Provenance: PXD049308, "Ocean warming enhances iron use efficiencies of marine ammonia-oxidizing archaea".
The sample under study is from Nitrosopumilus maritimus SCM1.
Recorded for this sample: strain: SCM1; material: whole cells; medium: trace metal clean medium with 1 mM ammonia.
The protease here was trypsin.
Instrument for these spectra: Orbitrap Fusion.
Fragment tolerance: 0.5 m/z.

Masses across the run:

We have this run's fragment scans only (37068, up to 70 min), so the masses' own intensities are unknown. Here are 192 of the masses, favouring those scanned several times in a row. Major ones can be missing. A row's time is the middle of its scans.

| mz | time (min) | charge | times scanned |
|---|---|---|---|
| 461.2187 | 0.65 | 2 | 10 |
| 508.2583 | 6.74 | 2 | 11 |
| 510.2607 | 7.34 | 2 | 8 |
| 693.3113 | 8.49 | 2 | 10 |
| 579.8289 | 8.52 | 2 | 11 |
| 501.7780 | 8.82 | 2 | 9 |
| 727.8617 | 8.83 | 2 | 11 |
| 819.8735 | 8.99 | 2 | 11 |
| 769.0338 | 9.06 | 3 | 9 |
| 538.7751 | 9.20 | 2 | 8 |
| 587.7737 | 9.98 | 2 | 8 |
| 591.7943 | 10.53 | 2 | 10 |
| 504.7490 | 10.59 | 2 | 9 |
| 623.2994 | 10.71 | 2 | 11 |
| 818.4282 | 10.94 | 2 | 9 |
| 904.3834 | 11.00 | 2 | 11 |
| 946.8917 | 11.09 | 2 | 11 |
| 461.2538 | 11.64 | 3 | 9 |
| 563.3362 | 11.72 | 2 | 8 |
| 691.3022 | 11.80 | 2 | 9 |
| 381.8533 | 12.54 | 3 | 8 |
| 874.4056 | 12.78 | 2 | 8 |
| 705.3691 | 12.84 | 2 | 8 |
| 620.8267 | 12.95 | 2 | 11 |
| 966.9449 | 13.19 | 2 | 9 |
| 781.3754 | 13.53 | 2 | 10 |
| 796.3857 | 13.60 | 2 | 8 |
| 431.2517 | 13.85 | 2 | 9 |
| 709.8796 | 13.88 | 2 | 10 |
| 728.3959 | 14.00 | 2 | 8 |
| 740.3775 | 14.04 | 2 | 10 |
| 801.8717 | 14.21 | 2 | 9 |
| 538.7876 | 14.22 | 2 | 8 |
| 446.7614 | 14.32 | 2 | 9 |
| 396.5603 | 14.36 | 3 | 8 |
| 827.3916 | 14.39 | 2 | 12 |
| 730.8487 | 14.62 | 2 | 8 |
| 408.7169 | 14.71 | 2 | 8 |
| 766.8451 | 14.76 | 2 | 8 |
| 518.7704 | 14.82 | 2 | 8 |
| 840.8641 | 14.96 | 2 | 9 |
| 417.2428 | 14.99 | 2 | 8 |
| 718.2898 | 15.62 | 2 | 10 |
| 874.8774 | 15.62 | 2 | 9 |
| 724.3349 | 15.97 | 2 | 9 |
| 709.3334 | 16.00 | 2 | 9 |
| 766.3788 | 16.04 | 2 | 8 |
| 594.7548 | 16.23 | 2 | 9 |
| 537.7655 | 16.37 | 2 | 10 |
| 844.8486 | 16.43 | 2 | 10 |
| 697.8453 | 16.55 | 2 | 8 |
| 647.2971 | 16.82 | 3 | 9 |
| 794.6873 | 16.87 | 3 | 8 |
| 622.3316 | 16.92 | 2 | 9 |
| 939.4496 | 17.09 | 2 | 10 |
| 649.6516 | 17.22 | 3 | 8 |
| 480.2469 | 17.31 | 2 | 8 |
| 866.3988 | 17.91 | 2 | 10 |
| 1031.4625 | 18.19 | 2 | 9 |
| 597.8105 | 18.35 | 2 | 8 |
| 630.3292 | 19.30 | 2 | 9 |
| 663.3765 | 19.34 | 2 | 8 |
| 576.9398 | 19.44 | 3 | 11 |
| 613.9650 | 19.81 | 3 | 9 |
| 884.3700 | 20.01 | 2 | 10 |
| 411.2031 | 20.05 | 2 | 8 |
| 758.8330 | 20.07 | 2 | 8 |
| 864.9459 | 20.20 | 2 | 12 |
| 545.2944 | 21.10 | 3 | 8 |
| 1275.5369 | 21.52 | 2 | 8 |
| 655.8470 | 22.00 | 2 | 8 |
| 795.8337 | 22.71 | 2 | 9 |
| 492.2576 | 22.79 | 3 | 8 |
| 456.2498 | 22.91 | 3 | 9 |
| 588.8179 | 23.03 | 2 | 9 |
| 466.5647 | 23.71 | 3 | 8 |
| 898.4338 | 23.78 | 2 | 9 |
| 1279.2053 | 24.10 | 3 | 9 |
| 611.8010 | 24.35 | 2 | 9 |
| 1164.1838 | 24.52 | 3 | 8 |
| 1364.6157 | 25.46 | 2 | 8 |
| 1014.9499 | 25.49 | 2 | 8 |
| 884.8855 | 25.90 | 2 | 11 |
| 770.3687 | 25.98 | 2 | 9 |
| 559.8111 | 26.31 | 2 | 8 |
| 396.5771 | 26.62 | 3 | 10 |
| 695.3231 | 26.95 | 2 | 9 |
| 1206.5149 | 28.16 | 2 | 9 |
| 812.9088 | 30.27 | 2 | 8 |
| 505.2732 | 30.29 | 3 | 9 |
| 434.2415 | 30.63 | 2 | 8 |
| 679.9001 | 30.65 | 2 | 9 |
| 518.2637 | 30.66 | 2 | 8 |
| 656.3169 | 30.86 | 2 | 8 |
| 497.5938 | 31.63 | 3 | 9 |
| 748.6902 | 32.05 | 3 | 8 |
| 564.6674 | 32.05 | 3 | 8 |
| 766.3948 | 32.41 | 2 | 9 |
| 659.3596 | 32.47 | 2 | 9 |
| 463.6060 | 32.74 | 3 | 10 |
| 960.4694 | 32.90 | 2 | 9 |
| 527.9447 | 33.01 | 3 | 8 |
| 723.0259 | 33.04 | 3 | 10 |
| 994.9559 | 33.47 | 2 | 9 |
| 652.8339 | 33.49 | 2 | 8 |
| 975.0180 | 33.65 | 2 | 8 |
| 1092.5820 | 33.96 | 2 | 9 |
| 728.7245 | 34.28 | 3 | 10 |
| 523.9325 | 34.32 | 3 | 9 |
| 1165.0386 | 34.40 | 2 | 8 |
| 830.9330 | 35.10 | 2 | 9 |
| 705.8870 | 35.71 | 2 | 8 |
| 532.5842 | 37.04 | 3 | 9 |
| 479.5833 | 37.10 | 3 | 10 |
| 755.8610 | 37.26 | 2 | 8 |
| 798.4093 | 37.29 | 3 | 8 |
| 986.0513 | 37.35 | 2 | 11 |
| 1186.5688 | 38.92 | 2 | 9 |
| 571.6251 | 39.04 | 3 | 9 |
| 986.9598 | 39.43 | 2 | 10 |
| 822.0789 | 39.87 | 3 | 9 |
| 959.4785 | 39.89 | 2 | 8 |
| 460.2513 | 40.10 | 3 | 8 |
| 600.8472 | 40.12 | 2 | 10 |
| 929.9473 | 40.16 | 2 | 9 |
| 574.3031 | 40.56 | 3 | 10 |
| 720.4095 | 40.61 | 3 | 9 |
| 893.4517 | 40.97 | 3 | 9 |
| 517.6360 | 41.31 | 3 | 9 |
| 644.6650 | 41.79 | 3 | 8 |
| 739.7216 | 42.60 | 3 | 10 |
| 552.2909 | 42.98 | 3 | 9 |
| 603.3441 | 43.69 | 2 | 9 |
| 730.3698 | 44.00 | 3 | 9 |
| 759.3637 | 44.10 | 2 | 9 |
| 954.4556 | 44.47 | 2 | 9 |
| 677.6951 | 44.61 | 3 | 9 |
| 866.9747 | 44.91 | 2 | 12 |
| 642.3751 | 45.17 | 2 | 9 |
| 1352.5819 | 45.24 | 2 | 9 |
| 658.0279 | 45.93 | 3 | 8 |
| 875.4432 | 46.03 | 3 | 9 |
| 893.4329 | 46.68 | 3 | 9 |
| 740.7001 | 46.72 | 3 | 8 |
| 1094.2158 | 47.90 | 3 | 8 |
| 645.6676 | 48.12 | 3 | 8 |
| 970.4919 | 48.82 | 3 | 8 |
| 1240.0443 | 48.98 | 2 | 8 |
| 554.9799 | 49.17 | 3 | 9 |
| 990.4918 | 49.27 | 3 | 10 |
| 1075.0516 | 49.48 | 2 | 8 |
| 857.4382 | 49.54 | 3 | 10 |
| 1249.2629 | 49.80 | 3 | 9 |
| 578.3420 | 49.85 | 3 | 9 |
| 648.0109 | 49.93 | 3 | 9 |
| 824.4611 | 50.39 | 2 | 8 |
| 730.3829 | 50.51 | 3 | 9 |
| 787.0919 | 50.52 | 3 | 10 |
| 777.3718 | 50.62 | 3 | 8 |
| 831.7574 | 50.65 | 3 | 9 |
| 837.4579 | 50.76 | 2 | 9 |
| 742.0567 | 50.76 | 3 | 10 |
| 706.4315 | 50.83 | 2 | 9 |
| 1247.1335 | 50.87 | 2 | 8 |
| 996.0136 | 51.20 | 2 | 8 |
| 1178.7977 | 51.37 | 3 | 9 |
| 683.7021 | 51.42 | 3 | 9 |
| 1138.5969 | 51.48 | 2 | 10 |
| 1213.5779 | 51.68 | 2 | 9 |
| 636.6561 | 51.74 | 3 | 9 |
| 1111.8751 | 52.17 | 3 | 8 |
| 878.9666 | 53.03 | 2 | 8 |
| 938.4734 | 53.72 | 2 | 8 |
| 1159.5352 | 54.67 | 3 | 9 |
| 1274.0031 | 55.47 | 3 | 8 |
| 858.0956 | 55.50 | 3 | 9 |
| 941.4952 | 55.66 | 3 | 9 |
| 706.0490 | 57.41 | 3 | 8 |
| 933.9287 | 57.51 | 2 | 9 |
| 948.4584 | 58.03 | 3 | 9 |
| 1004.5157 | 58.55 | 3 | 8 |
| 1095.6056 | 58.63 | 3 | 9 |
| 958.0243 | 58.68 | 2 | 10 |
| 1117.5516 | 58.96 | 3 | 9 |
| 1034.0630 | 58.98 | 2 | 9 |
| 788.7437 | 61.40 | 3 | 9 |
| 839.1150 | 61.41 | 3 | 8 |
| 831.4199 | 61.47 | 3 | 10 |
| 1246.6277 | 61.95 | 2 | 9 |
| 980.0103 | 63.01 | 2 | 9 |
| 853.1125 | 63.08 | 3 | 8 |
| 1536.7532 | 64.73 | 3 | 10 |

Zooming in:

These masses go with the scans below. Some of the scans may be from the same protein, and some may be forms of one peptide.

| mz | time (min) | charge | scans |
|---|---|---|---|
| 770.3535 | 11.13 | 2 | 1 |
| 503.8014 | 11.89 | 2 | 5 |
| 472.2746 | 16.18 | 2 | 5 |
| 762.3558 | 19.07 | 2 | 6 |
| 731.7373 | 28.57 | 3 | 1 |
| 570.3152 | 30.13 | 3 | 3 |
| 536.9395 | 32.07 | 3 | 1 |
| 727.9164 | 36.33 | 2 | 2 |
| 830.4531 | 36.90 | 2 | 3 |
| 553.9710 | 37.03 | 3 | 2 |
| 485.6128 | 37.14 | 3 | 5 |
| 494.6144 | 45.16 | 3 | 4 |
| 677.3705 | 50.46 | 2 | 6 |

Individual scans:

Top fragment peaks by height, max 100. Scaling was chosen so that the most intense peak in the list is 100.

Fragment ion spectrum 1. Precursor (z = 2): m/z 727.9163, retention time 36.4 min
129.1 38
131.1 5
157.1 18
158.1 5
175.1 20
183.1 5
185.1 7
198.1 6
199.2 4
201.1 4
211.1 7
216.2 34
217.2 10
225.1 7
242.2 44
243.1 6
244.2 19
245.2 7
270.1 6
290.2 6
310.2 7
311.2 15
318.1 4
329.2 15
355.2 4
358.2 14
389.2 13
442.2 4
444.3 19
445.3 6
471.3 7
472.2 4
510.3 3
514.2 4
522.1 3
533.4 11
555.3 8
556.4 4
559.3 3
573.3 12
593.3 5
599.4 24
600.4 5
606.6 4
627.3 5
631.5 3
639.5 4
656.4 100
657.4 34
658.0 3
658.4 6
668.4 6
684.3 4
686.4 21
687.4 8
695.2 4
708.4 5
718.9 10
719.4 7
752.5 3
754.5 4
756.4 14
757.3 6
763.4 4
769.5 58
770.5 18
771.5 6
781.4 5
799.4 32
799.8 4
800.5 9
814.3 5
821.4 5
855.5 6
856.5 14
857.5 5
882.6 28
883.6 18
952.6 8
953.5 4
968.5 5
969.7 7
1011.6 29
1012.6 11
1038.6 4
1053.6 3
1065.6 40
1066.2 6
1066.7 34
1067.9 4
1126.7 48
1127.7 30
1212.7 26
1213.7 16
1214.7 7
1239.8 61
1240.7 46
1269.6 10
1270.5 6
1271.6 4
Proposed peptides:
1. SKLDELIGPIVDR, 99%
Fragment assignments:
157.1: y1-H2O+
175.1: y1+
198.1: b2-H2O+
216.2: b2+
290.2: y2+
311.2: b3-H2O+
329.2: b3+
389.2: y3+
444.3: b4+
445.3: b4+ iso1
555.3: b5-H2O+
573.3: b5+
599.4: y5+
600.4: y5+ iso1
639.5: y6-NH3+
656.4: y6+
657.4: y6+ iso1
668.4: b6-H2O+
686.4: b6+
687.4: b6+ iso1
718.9: precursor-H2O++
752.5: y7-NH3+
769.5: y7+
770.5: y7+ iso1
781.4: b7-H2O+
799.4: b7+
856.5: b8+
857.5: b8+ iso1
882.6: y8+
883.6: y8+ iso1
953.5: b9+
1011.6: y9+
1012.6: y9+ iso1
1038.6: a10+
1126.7: y10+
1127.7: y10+ iso1
1239.8: y11+
1240.7: y11+ iso1

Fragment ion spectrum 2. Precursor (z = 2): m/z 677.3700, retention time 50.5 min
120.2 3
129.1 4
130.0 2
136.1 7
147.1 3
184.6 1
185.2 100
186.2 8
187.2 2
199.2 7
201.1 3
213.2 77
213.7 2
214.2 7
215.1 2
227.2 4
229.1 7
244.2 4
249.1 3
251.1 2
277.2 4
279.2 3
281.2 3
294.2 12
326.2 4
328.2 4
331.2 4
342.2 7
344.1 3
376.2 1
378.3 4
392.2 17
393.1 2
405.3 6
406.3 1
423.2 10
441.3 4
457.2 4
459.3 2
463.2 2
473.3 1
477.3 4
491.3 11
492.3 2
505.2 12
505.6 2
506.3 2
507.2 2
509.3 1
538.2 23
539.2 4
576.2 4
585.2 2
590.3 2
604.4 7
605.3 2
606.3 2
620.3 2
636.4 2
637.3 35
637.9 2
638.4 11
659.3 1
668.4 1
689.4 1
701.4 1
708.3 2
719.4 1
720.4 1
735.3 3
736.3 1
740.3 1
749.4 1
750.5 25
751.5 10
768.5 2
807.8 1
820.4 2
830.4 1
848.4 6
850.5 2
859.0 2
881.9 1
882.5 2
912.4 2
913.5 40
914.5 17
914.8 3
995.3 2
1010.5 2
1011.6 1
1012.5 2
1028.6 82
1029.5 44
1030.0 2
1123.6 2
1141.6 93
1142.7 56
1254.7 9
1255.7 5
Proposed peptides:
1. VLIDYIVDEFK, 99%
Fragment assignments:
120.2: imm(F)
129.1: y1-H2O+
136.1: imm(Y)
147.1: y1+
185.2: a2+
213.2: b2+
277.2: y2-NH3+
294.2: y2+
326.2: b3+
405.3: y3-H2O+
423.2: y3+ or b4-H2O+
441.3: b4+
457.2: y7++
538.2: y4+
539.2: y4+ iso1
604.4: b5+
605.3: b5+ iso1
620.3: y5-NH3+
637.3: y5+
750.5: y6+
751.5: y6+ iso1
913.5: y7+
914.5: y7+ iso1
1010.5: y8-H2O+
1028.6: y8+
1029.5: y8+ iso1
1141.6: y9+
1142.7: y9+ iso1
1254.7: y10+
1255.7: y10+ iso1

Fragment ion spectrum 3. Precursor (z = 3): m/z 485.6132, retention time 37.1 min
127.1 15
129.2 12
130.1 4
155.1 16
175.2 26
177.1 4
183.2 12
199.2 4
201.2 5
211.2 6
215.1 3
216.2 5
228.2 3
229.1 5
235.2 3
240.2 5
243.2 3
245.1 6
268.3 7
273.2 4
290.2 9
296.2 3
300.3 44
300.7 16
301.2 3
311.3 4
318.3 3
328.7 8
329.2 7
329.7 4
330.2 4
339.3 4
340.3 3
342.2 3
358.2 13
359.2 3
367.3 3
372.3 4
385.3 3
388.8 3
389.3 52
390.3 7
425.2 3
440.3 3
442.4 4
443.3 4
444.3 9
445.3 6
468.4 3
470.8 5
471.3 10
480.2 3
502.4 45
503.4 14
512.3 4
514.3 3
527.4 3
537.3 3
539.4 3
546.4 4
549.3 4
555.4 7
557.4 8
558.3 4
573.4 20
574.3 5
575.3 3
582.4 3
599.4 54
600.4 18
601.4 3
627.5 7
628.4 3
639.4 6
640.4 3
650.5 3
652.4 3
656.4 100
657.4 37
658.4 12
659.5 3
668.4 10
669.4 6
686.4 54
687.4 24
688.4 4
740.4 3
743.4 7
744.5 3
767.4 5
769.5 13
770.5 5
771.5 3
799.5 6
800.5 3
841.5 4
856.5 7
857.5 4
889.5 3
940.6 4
Same neutral mass as scan 1, in a different charge state. The peaks in common include that scan's b7+, b8+, y1+, y2+, y3+, y5+, y6+ and y7+.
Proposed peptides:
1. SKLDELIGPIVDR, 99%
Fragment assignments:
175.2: y1+
199.2: b2-NH3+
216.2: b2+
290.2: y2+
300.3: y5++
311.3: b3-H2O+
328.7: y6++
329.2: b3+
385.3: y7++
389.3: y3+
390.3: y3+ iso1
444.3: b4+
502.4: y4+
503.4: y4+ iso1
573.4: b5+
574.3: b5+ iso1
599.4: y5+
600.4: y5+ iso1
656.4: y6+
657.4: y6+ iso1
668.4: b6-H2O+
686.4: b6+
687.4: b6+ iso1
769.5: y7+
770.5: y7+ iso1
799.5: b7+
800.5: b7+ iso1
856.5: b8+
857.5: b8+ iso1

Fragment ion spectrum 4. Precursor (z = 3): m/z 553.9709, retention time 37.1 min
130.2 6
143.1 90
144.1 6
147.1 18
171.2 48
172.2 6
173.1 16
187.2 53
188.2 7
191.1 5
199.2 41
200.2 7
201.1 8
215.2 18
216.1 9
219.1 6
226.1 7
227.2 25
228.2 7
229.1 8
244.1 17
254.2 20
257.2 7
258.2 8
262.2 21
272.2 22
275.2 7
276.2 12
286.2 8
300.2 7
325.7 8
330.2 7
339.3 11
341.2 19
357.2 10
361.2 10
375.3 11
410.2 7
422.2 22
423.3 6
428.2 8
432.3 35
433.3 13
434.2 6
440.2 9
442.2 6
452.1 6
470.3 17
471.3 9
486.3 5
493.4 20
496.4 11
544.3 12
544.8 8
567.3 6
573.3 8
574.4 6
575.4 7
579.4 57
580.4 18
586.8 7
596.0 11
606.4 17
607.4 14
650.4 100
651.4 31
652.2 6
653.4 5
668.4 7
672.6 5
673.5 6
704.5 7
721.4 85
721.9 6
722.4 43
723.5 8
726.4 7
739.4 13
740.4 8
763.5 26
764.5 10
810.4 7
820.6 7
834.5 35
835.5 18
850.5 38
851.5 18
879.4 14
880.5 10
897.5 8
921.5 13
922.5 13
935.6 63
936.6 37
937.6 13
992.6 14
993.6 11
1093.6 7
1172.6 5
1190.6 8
Proposed peptides:
1. IINEPTAASLAFGLDK, 99%
Fragment assignments:
130.2: y1-NH3+
147.1: y1+
171.2: b3++
199.2: a2+
227.2: b2+
244.1: y2-H2O+
262.2: y2+
325.7: y6++
341.2: b3+
357.2: y3-H2O+
375.3: y3+
432.3: y4+
433.3: y4+ iso1
470.3: b4+
567.3: b5+
579.4: y5+
580.4: y5+ iso1
586.8: y12-H2O++
596.0: y12++
650.4: y6+
651.4: y6+ iso1
668.4: b6+
721.4: b7-H2O+
739.4: b7+
763.5: y7+
764.5: y7+ iso1
810.4: b8+
850.5: y8+
851.5: y8+ iso1
879.4: b9-H2O+
880.5: b9-H2O+ iso1
897.5: b9+
921.5: y9+
992.6: y10+
993.6: y10+ iso1
1093.6: y11+
1172.6: y12-H2O+
1190.6: y12+

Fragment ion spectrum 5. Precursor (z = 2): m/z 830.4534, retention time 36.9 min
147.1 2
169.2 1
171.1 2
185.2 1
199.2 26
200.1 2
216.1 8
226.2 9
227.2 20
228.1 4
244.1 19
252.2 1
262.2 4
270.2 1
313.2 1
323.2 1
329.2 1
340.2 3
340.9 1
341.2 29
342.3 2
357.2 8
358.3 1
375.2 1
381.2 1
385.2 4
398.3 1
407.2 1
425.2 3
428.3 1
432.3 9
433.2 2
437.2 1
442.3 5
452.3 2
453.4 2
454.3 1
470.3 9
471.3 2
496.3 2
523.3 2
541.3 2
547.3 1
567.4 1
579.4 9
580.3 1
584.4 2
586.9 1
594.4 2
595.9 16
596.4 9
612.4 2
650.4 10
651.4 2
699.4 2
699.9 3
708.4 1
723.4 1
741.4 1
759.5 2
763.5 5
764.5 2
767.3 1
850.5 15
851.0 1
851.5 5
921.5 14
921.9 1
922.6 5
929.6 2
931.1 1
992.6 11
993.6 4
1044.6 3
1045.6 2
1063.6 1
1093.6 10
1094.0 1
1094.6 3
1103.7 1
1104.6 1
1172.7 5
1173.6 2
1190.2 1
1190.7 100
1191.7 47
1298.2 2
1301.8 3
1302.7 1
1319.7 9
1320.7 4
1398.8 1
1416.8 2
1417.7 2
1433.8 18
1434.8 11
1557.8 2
Same neutral mass as scan 4, in a different charge state and at about the same time. Recurring here: scan 4's y5+, y7+, y8+, y9+, y10+, y11+, y12+ and y12++.
Proposed peptides:
1. IINEPTAASLAFGLDK, 99%
Fragment assignments:
199.2: a2+
227.2: b2+
244.1: y2-H2O+
262.2: y2+
341.2: b3+
357.2: y3-H2O+
432.3: y4+
433.2: y4+ iso1
442.3: a4+
453.4: b4-NH3+
470.3: b4+
471.3: b4+ iso1
579.4: y5+
580.3: y5+ iso1
595.9: y12++
650.4: y6+ or b6-H2O+
763.5: y7+
764.5: y7+ iso1
850.5: y8+
921.5: y9+
992.6: y10+
1093.6: y11+
1172.7: y12-H2O+
1190.7: y12+
1191.7: y12+ iso1
1301.8: y13-H2O+
1319.7: y13+
1320.7: y13+ iso1
1433.8: y14+
1434.8: y14+ iso1

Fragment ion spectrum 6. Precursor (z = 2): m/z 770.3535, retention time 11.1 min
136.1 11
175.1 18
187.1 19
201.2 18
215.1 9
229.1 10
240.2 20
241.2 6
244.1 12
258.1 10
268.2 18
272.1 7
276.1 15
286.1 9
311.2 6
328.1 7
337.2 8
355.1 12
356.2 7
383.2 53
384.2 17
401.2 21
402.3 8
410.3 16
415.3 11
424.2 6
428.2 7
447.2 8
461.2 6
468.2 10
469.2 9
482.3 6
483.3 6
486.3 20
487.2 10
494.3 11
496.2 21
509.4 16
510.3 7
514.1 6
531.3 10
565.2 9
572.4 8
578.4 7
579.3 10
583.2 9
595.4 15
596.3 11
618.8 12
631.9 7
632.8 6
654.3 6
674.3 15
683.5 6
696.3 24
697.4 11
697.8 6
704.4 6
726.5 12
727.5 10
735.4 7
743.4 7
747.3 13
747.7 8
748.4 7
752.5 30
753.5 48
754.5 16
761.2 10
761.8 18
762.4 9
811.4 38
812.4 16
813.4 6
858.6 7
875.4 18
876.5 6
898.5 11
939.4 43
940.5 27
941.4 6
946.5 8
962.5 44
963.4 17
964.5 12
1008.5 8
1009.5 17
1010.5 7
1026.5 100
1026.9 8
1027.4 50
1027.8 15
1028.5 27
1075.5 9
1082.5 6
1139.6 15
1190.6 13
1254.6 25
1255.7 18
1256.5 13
Proposed peptides:
1. EGVDLSQDTTAM(ox)TR, 99%
Fragment assignments:
175.1: y1+
187.1: b2+
258.1: a3+ or y2-H2O+
268.2: b3-H2O+
276.1: y2+
286.1: b3+
383.2: b4-H2O+
384.2: b4-H2O+ iso1
401.2: b4+
402.3: b4+ iso1
461.2: y8-H2O++
486.3: a5+
494.3: y4+
496.2: b5-H2O+
578.4: y5-NH3+
583.2: b6-H2O+
595.4: y5+
696.3: y6+
697.4: y6+ iso1
811.4: y7+
812.4: y7+ iso1
939.4: y8+
940.5: y8+ iso1
1008.5: y9-H2O+
1009.5: y9-NH3+
1010.5: y9-NH3+ iso1
1026.5: y9+
1139.6: y10+
1254.6: y11+
1255.7: y11+ iso1

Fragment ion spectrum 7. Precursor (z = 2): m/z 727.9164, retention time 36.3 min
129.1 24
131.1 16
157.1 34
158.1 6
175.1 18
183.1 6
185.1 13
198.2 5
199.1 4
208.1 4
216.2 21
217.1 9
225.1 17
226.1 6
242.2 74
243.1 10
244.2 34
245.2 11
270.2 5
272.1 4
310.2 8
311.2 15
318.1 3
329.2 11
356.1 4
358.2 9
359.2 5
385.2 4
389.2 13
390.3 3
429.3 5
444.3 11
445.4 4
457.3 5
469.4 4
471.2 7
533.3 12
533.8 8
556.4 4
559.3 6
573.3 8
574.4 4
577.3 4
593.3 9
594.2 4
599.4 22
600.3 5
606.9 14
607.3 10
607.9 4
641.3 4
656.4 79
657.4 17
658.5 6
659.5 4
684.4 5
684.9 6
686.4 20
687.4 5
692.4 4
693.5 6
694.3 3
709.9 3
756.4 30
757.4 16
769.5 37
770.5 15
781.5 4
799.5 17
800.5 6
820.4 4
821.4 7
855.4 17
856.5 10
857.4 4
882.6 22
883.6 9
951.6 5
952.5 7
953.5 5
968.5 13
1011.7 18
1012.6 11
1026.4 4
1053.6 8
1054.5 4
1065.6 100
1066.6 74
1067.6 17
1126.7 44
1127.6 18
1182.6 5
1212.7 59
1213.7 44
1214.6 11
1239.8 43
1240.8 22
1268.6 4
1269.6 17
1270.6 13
Same precursor as scan 1 and at about the same time. The peaks in common include scan 1's y3+, y5+, y6+, y7+, y8+, y9+, y10+ and y11+.
Proposed peptides:
1. SKLDELIGPIVDR, 99%
Fragment assignments:
157.1: y1-H2O+
175.1: y1+
198.2: b2-H2O+
216.2: b2+
272.1: y2-H2O+
311.2: b3-H2O+
329.2: b3+
389.2: y3+
390.3: y3+ iso1
444.3: b4+
445.4: b4+ iso1
533.8: b10++
556.4: b5-NH3+
573.3: b5+
574.4: b5+ iso1
599.4: y5+
600.3: y5+ iso1
656.4: y6+
657.4: y6+ iso1
684.4: y12++
686.4: b6+
687.4: b6+ iso1
769.5: y7+
770.5: y7+ iso1
781.5: b7-H2O+
799.5: b7+
800.5: b7+ iso1
882.6: y8+
883.6: y8+ iso1
1011.7: y9+
1012.6: y9+ iso1
1126.7: y10+
1127.6: y10+ iso1
1239.8: y11+
1240.8: y11+ iso1

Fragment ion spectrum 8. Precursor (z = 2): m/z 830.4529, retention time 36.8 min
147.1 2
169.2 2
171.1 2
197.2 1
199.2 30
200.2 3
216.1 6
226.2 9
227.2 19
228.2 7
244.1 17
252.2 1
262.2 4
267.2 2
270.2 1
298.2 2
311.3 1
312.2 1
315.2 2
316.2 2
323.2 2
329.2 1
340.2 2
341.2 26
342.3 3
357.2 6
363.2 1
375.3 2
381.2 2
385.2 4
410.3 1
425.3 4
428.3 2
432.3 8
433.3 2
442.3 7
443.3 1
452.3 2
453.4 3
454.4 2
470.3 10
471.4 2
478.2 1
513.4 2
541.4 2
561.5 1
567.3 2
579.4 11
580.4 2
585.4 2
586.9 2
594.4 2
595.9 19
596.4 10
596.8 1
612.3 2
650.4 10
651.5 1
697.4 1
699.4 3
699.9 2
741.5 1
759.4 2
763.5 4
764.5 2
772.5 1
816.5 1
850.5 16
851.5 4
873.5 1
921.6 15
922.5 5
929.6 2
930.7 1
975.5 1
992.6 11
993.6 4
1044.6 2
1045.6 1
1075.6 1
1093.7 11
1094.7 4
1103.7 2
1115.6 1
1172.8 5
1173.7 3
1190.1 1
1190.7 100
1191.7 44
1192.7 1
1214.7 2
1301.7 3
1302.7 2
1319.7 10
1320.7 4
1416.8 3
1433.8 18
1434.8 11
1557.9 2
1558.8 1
The same neutral mass as scan 4, in a different charge state and at about the same time. Recurring here: that scan's y5+, y7+, y8+, y9+, y10+, y11+, y12+ and y12++.
Proposed peptides:
1. IINEPTAASLAFGLDK, 99%
Fragment assignments:
147.1: y1+
199.2: a2+
227.2: b2+
244.1: y2-H2O+
262.2: y2+
341.2: b3+
357.2: y3-H2O+
375.3: y3+
432.3: y4+
433.3: y4+ iso1
442.3: a4+
453.4: b4-NH3+
470.3: b4+
471.4: b4+ iso1
579.4: y5+
580.4: y5+ iso1
595.9: y12++
650.4: y6+ or b6-H2O+
763.5: y7+
764.5: y7+ iso1
850.5: y8+
851.5: y8+ iso1
921.6: y9+
922.5: y9+ iso1
992.6: y10+
1093.7: y11+
1094.7: y11+ iso1
1172.8: y12-H2O+
1190.7: y12+
1191.7: y12+ iso1
1301.7: y13-H2O+
1319.7: y13+
1320.7: y13+ iso1
1416.8: y14-NH3+
1433.8: y14+
1434.8: y14+ iso1

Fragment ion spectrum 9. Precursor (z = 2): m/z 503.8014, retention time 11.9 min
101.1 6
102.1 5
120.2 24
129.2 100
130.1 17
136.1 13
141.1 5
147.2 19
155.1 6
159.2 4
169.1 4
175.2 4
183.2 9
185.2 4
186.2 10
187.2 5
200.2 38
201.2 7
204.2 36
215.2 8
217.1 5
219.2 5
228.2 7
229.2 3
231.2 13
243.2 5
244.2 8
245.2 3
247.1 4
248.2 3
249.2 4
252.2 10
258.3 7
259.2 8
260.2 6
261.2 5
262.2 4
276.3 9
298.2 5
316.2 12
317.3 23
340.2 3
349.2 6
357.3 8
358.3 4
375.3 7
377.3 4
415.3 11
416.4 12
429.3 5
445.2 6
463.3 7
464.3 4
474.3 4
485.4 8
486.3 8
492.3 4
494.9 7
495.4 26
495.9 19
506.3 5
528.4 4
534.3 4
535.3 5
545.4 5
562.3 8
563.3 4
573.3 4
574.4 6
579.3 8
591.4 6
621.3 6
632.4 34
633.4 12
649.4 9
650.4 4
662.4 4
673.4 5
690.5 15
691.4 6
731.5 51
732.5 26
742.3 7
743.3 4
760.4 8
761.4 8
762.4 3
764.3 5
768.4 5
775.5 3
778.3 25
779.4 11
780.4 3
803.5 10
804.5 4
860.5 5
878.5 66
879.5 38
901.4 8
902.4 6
Proposed peptides:
1. KFVSEVIGK, 99%
Fragment assignments:
101.1: a1+
120.2: imm(F)
129.2: y1-H2O+
147.2: y1+
186.2: y2-H2O+
204.2: y2+
258.3: b2-H2O+
259.2: b2-NH3+
276.3: b2+
317.3: y3+
357.3: b3-H2O+ or y7-H2O++
375.3: b3+
416.4: y4+
528.4: y5-NH3+
545.4: y5+
573.3: b5-H2O+
574.4: b5-NH3+
591.4: b5+
632.4: y6+
633.4: y6+ iso1
673.4: b6-NH3+
690.5: b6+
691.4: b6+ iso1
731.5: y7+
732.5: y7+ iso1
803.5: b7+
804.5: b7+ iso1
878.5: y8+
879.5: y8+ iso1

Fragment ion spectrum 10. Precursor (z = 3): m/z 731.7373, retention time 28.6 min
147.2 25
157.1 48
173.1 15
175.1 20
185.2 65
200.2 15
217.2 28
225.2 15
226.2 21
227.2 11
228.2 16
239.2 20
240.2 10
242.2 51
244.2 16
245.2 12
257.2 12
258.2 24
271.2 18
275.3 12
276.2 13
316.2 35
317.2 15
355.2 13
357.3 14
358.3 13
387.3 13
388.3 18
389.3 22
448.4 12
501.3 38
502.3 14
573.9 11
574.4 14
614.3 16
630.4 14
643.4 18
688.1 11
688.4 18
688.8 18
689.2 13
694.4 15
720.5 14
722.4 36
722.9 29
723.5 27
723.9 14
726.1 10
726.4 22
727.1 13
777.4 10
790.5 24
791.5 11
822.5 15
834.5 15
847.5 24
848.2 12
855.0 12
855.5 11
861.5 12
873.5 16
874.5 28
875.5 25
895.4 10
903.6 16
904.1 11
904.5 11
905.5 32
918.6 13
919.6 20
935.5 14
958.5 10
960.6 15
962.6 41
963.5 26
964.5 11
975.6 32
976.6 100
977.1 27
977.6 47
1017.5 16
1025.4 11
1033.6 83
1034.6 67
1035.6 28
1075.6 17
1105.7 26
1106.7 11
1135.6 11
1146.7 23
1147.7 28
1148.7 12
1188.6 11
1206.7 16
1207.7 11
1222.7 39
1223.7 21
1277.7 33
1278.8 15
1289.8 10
Proposed peptides:
1. IQDKEYKPQQISSFILQK, 99%
Fragment assignments:
147.2: y1+
225.2: b2-NH3+
242.2: b2+
257.2: y2-H2O+
258.2: y2-NH3+
275.3: y2+
357.3: b3+
388.3: y3+
389.3: b6++
501.3: y4+
502.3: y4+ iso1
614.3: b5+
726.1: precursor-H2O+++
777.4: b6+
790.5: y13++
822.5: y7+
855.0: y14++
903.6: b15++
905.5: b7+
935.5: y8+
976.6: y16++

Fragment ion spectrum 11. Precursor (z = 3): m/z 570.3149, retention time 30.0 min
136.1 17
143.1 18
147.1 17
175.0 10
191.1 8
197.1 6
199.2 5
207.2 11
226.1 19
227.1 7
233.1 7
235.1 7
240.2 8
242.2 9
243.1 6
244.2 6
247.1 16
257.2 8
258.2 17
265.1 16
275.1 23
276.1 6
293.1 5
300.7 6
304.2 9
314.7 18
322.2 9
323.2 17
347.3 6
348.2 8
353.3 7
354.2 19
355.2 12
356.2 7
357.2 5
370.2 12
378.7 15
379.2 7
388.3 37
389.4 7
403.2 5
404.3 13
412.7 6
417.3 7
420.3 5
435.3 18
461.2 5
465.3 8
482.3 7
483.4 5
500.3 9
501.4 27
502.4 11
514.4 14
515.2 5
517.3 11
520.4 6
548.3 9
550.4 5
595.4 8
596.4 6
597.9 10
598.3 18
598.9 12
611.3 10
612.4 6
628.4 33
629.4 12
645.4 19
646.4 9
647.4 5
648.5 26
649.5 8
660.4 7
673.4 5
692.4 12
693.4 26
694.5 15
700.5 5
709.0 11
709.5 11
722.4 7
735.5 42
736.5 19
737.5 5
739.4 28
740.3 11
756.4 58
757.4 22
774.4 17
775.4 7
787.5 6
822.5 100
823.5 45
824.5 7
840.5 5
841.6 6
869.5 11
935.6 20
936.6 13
Compared with scan 10, this peptide measures about 484.27 Da lighter. The peaks in common include that scan's y1+, y3+, y4+, y7+ and y8+. Moved by the same mass: that scan's b6+ to 293.1 (b2+ here).
Proposed peptides:
1. EYKPQQISSFILQK, 99%
Fragment assignments:
136.1: imm(Y)
147.1: y1+
258.2: y2-NH3+
265.1: a2+
275.1: y2+ or b2-H2O+
293.1: b2+
388.3: y3+
389.4: y3+ iso1
404.3: b3-NH3+
500.3: b4-H2O+
501.4: y4+
502.4: y4+ iso1
628.4: b5-H2O+
648.5: y5+
649.5: y5+ iso1
709.0: y12++ or b12-H2O++
735.5: y6+
736.5: y6+ iso1
756.4: b6-H2O+
774.4: b6+
775.4: b6+ iso1
822.5: y7+
823.5: y7+ iso1
869.5: b7-H2O+
935.6: y8+
936.6: y8+ iso1

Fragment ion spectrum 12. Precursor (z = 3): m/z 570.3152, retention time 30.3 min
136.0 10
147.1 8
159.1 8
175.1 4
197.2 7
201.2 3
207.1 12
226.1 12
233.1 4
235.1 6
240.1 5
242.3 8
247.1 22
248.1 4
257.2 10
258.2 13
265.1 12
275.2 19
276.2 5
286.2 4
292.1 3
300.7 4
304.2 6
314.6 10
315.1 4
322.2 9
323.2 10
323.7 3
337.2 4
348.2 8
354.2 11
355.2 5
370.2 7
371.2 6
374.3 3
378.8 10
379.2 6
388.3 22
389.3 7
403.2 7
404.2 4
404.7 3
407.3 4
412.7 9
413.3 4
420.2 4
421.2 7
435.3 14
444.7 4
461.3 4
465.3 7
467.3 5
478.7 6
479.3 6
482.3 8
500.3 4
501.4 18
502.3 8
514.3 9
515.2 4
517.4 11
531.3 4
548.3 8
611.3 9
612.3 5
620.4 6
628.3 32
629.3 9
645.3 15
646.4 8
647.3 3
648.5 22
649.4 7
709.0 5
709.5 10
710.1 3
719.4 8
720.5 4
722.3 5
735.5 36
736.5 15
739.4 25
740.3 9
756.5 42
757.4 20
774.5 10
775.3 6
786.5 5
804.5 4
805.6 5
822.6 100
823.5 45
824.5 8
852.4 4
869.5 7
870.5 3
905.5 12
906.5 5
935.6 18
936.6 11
Same precursor as scan 11 and at about the same time. The peaks in common include that scan's b6+, y1+, y3+, y4+, y5+, y6+, y7+ and y8+.
Proposed peptides:
1. EYKPQQISSFILQK, 99%
Fragment assignments:
136.0: imm(Y)
147.1: y1+
257.2: y2-H2O+
258.2: y2-NH3+
265.1: a2+
275.2: y2+ or b2-H2O+
388.3: y3+
389.3: y3+ iso1
421.2: b3+
435.3: b7-H2O++
500.3: b4-H2O+
501.4: y4+
502.3: y4+ iso1
531.3: b9++
628.3: b5-H2O+
648.5: y5+
649.4: y5+ iso1
735.5: y6+
736.5: y6+ iso1
756.5: b6-H2O+
774.5: b6+
775.3: b6+ iso1
822.6: y7+
823.5: y7+ iso1
869.5: b7-H2O+
935.6: y8+
936.6: y8+ iso1

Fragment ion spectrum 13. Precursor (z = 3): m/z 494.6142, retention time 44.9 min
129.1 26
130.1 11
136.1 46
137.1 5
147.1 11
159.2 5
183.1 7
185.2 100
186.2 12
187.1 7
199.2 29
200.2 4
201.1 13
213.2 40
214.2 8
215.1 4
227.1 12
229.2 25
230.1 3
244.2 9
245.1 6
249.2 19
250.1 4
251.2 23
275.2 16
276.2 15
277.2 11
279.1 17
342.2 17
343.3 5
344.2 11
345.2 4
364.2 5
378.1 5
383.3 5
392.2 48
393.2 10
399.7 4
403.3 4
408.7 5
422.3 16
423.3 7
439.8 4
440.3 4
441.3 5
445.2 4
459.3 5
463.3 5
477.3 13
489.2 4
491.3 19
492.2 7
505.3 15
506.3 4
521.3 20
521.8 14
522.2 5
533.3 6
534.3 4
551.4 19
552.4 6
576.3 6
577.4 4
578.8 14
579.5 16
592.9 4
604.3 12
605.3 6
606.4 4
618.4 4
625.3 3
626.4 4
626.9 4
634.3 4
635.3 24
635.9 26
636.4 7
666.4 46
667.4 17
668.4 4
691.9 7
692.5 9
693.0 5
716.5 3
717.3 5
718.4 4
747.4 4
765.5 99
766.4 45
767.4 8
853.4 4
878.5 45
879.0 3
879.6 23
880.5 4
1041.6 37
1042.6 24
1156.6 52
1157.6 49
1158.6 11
Relative to scan 2, this peptide measures about 128.10 Da heavier. Shared peaks include scan 2's b2+, b4+, b5+ and y1+. Shifted by that mass: scan 2's y2+ to 422.3 (y3+ here), y4+ to 666.4 (y5+ here), y5+ to 765.5 (y6+ here), y6+ to 878.5 (y7+ here), y7+ to 1041.6 (y8+ here).
Proposed peptides:
1. VLIDYIVDEFKK, 99%
Fragment assignments:
136.1: imm(Y)
147.1: y1+
185.2: a2+
213.2: b2+
275.2: y2+
383.3: y6++
422.3: y3+
439.8: y7++
441.3: b4+
521.3: y8++
551.4: y4+
552.4: y4+ iso1
578.8: y9++
604.3: b5+
605.3: b5+ iso1
635.3: y10++
666.4: y5+
667.4: y5+ iso1
691.9: y11++
747.4: y6-H2O+
765.5: y6+
766.4: y6+ iso1
878.5: y7+
1041.6: y8+
1042.6: y8+ iso1
1156.6: y9+

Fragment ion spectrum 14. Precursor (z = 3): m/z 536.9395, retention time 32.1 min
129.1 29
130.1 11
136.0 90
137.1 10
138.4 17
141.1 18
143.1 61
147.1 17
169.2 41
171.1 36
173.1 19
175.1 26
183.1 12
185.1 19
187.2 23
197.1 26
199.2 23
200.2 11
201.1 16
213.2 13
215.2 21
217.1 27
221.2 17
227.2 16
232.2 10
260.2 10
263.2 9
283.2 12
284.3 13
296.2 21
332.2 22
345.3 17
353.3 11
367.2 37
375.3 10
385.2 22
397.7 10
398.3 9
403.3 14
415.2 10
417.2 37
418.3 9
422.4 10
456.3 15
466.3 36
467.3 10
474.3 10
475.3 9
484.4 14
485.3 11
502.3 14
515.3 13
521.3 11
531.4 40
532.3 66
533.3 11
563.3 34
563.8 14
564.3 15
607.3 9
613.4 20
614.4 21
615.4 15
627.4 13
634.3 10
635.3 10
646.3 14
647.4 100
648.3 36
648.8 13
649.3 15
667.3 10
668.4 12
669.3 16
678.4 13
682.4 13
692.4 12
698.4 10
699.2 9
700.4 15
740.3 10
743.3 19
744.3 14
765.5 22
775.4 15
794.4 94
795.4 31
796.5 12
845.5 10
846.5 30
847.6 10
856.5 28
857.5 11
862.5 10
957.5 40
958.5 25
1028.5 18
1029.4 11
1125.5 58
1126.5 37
Proposed peptides:
1. AVITVPAYFDDNQR, 99%
Fragment assignments:
136.0: imm(Y)
143.1: a2+
171.1: b2+
175.1: y1+
284.3: b3+
367.2: b4-H2O+
385.2: b4+
417.2: y3+
418.3: y3+ iso1
456.3: a5+
466.3: b5-H2O+
467.3: b5-H2O+ iso1
484.4: b5+
532.3: y4+
533.3: y4+ iso1
563.3: y9++
647.4: y5+
648.3: y5+ iso1
794.4: y6+
795.4: y6+ iso1
957.5: y7+
958.5: y7+ iso1
1028.5: y8+
1029.4: y8+ iso1
1125.5: y9+
1126.5: y9+ iso1

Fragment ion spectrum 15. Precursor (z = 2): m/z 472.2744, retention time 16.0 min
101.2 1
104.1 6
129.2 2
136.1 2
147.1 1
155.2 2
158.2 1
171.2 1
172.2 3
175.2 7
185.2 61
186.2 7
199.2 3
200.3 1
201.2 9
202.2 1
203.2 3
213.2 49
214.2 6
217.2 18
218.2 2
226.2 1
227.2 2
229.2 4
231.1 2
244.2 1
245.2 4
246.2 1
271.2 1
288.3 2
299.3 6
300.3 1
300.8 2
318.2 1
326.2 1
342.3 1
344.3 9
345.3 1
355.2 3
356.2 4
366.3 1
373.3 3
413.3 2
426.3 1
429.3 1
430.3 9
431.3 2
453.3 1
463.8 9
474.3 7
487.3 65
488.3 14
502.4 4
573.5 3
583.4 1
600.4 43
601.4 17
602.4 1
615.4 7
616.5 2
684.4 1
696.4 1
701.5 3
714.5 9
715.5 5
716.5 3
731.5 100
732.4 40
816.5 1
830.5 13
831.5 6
Proposed peptides:
1. IVMIGGPTR, 99%
Fragment assignments:
104.1: imm(M)
175.2: y1+
185.2: a2+
213.2: b2+
344.3: b3+
355.2: y3-H2O+
356.2: y3-NH3+
373.3: y3+
413.3: y4-NH3+
430.3: y4+
431.3: y4+ iso1
487.3: y5+
488.3: y5+ iso1
600.4: y6+
601.4: y6+ iso1
714.5: y7-NH3+
715.5: y7-NH3+ iso1
731.5: y7+
732.4: y7+ iso1
830.5: y8+
831.5: y8+ iso1

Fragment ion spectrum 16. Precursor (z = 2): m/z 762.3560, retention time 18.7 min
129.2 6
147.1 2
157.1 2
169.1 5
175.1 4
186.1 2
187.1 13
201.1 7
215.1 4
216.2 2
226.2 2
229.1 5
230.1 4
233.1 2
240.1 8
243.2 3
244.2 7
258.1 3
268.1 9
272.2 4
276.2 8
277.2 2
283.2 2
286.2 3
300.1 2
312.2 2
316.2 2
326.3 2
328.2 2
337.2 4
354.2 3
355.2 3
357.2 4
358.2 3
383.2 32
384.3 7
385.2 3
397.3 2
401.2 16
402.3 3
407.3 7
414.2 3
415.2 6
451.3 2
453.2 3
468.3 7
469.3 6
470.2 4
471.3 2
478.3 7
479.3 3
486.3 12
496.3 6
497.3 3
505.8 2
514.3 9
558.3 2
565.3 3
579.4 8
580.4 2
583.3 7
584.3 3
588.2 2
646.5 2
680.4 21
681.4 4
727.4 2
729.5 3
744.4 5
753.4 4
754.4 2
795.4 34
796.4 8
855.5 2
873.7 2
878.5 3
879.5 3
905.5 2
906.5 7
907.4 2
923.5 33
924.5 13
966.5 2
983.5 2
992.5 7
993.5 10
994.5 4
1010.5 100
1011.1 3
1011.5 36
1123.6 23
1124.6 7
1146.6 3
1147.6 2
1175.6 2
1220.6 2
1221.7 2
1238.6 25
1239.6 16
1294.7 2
Against scan 6, this peptide measures about 16.00 Da lighter. Recurring here: scan 6's b2+, b3+, b4+, y1+ and y2+. Shifted by that mass: that scan's y4+ to 478.3, y5+ to 579.4, y6+ to 680.4, y7+ to 795.4, y8+ to 923.5.
Proposed peptides:
1. EGVDLSQDTTAMTR, 99%
Fragment assignments:
157.1: y1-H2O+
169.1: b2-H2O+
175.1: y1+
187.1: b2+
268.1: b3-H2O+
276.2: y2+
286.2: b3+
383.2: b4-H2O+
384.3: b4-H2O+ iso1
401.2: b4+
402.3: b4+ iso1
407.3: y3+
478.3: y4+
479.3: y4+ iso1
486.3: a5+
496.3: b5-H2O+
514.3: b5+
579.4: y5+
580.4: y5+ iso1
583.3: b6-H2O+
584.3: b6-H2O+ iso1
680.4: y6+
681.4: y6+ iso1
729.5: b7+
753.4: precursor-H2O++
795.4: y7+
796.4: y7+ iso1
906.5: y8-NH3+
907.4: y8-NH3+ iso1
923.5: y8+
924.5: y8+ iso1
992.5: y9-H2O+
993.5: y9-NH3+
994.5: y9-NH3+ iso1
1010.5: y9+
1123.6: y10+
1124.6: y10+ iso1
1221.7: y11-NH3+
1238.6: y11+
1239.6: y11+ iso1

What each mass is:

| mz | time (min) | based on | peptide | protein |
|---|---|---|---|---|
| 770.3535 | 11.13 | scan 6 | EGVDLSQDTTAM(ox)TR | dnaK |
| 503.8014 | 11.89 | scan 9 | KFVSEVIGK | dnaK |
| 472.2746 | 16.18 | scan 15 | IVMIGGPTR | dnaK |
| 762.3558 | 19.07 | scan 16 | EGVDLSQDTTAMTR | dnaK |
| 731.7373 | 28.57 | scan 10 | IQDKEYKPQQISSFILQK | dnaK |
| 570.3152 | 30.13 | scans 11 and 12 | EYKPQQISSFILQK | dnaK |
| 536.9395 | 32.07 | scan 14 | AVITVPAYFDDNQR | dnaK |
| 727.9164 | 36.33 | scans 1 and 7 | SKLDELIGPIVDR | dnaK |
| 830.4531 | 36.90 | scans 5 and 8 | IINEPTAASLAFGLDK | dnaK |
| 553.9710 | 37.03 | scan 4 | IINEPTAASLAFGLDK | dnaK |
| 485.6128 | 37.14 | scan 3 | SKLDELIGPIVDR | dnaK |
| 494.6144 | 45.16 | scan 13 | VLIDYIVDEFKK | dnaK |
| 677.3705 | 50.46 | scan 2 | VLIDYIVDEFK | dnaK |

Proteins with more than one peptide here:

- Scans 1, 2, 3, 4, 5, 6, 7, 8, 9, 10, 11, 12, 13, 14, 15 and 16: 10 peptides of Chaperone protein DnaK (dnaK, A9A135). These scans cover residues 85-102, 118-131, 148-163, 211-222, 224-237, 280-292, 314-322 and 328-336 of its 636 residues.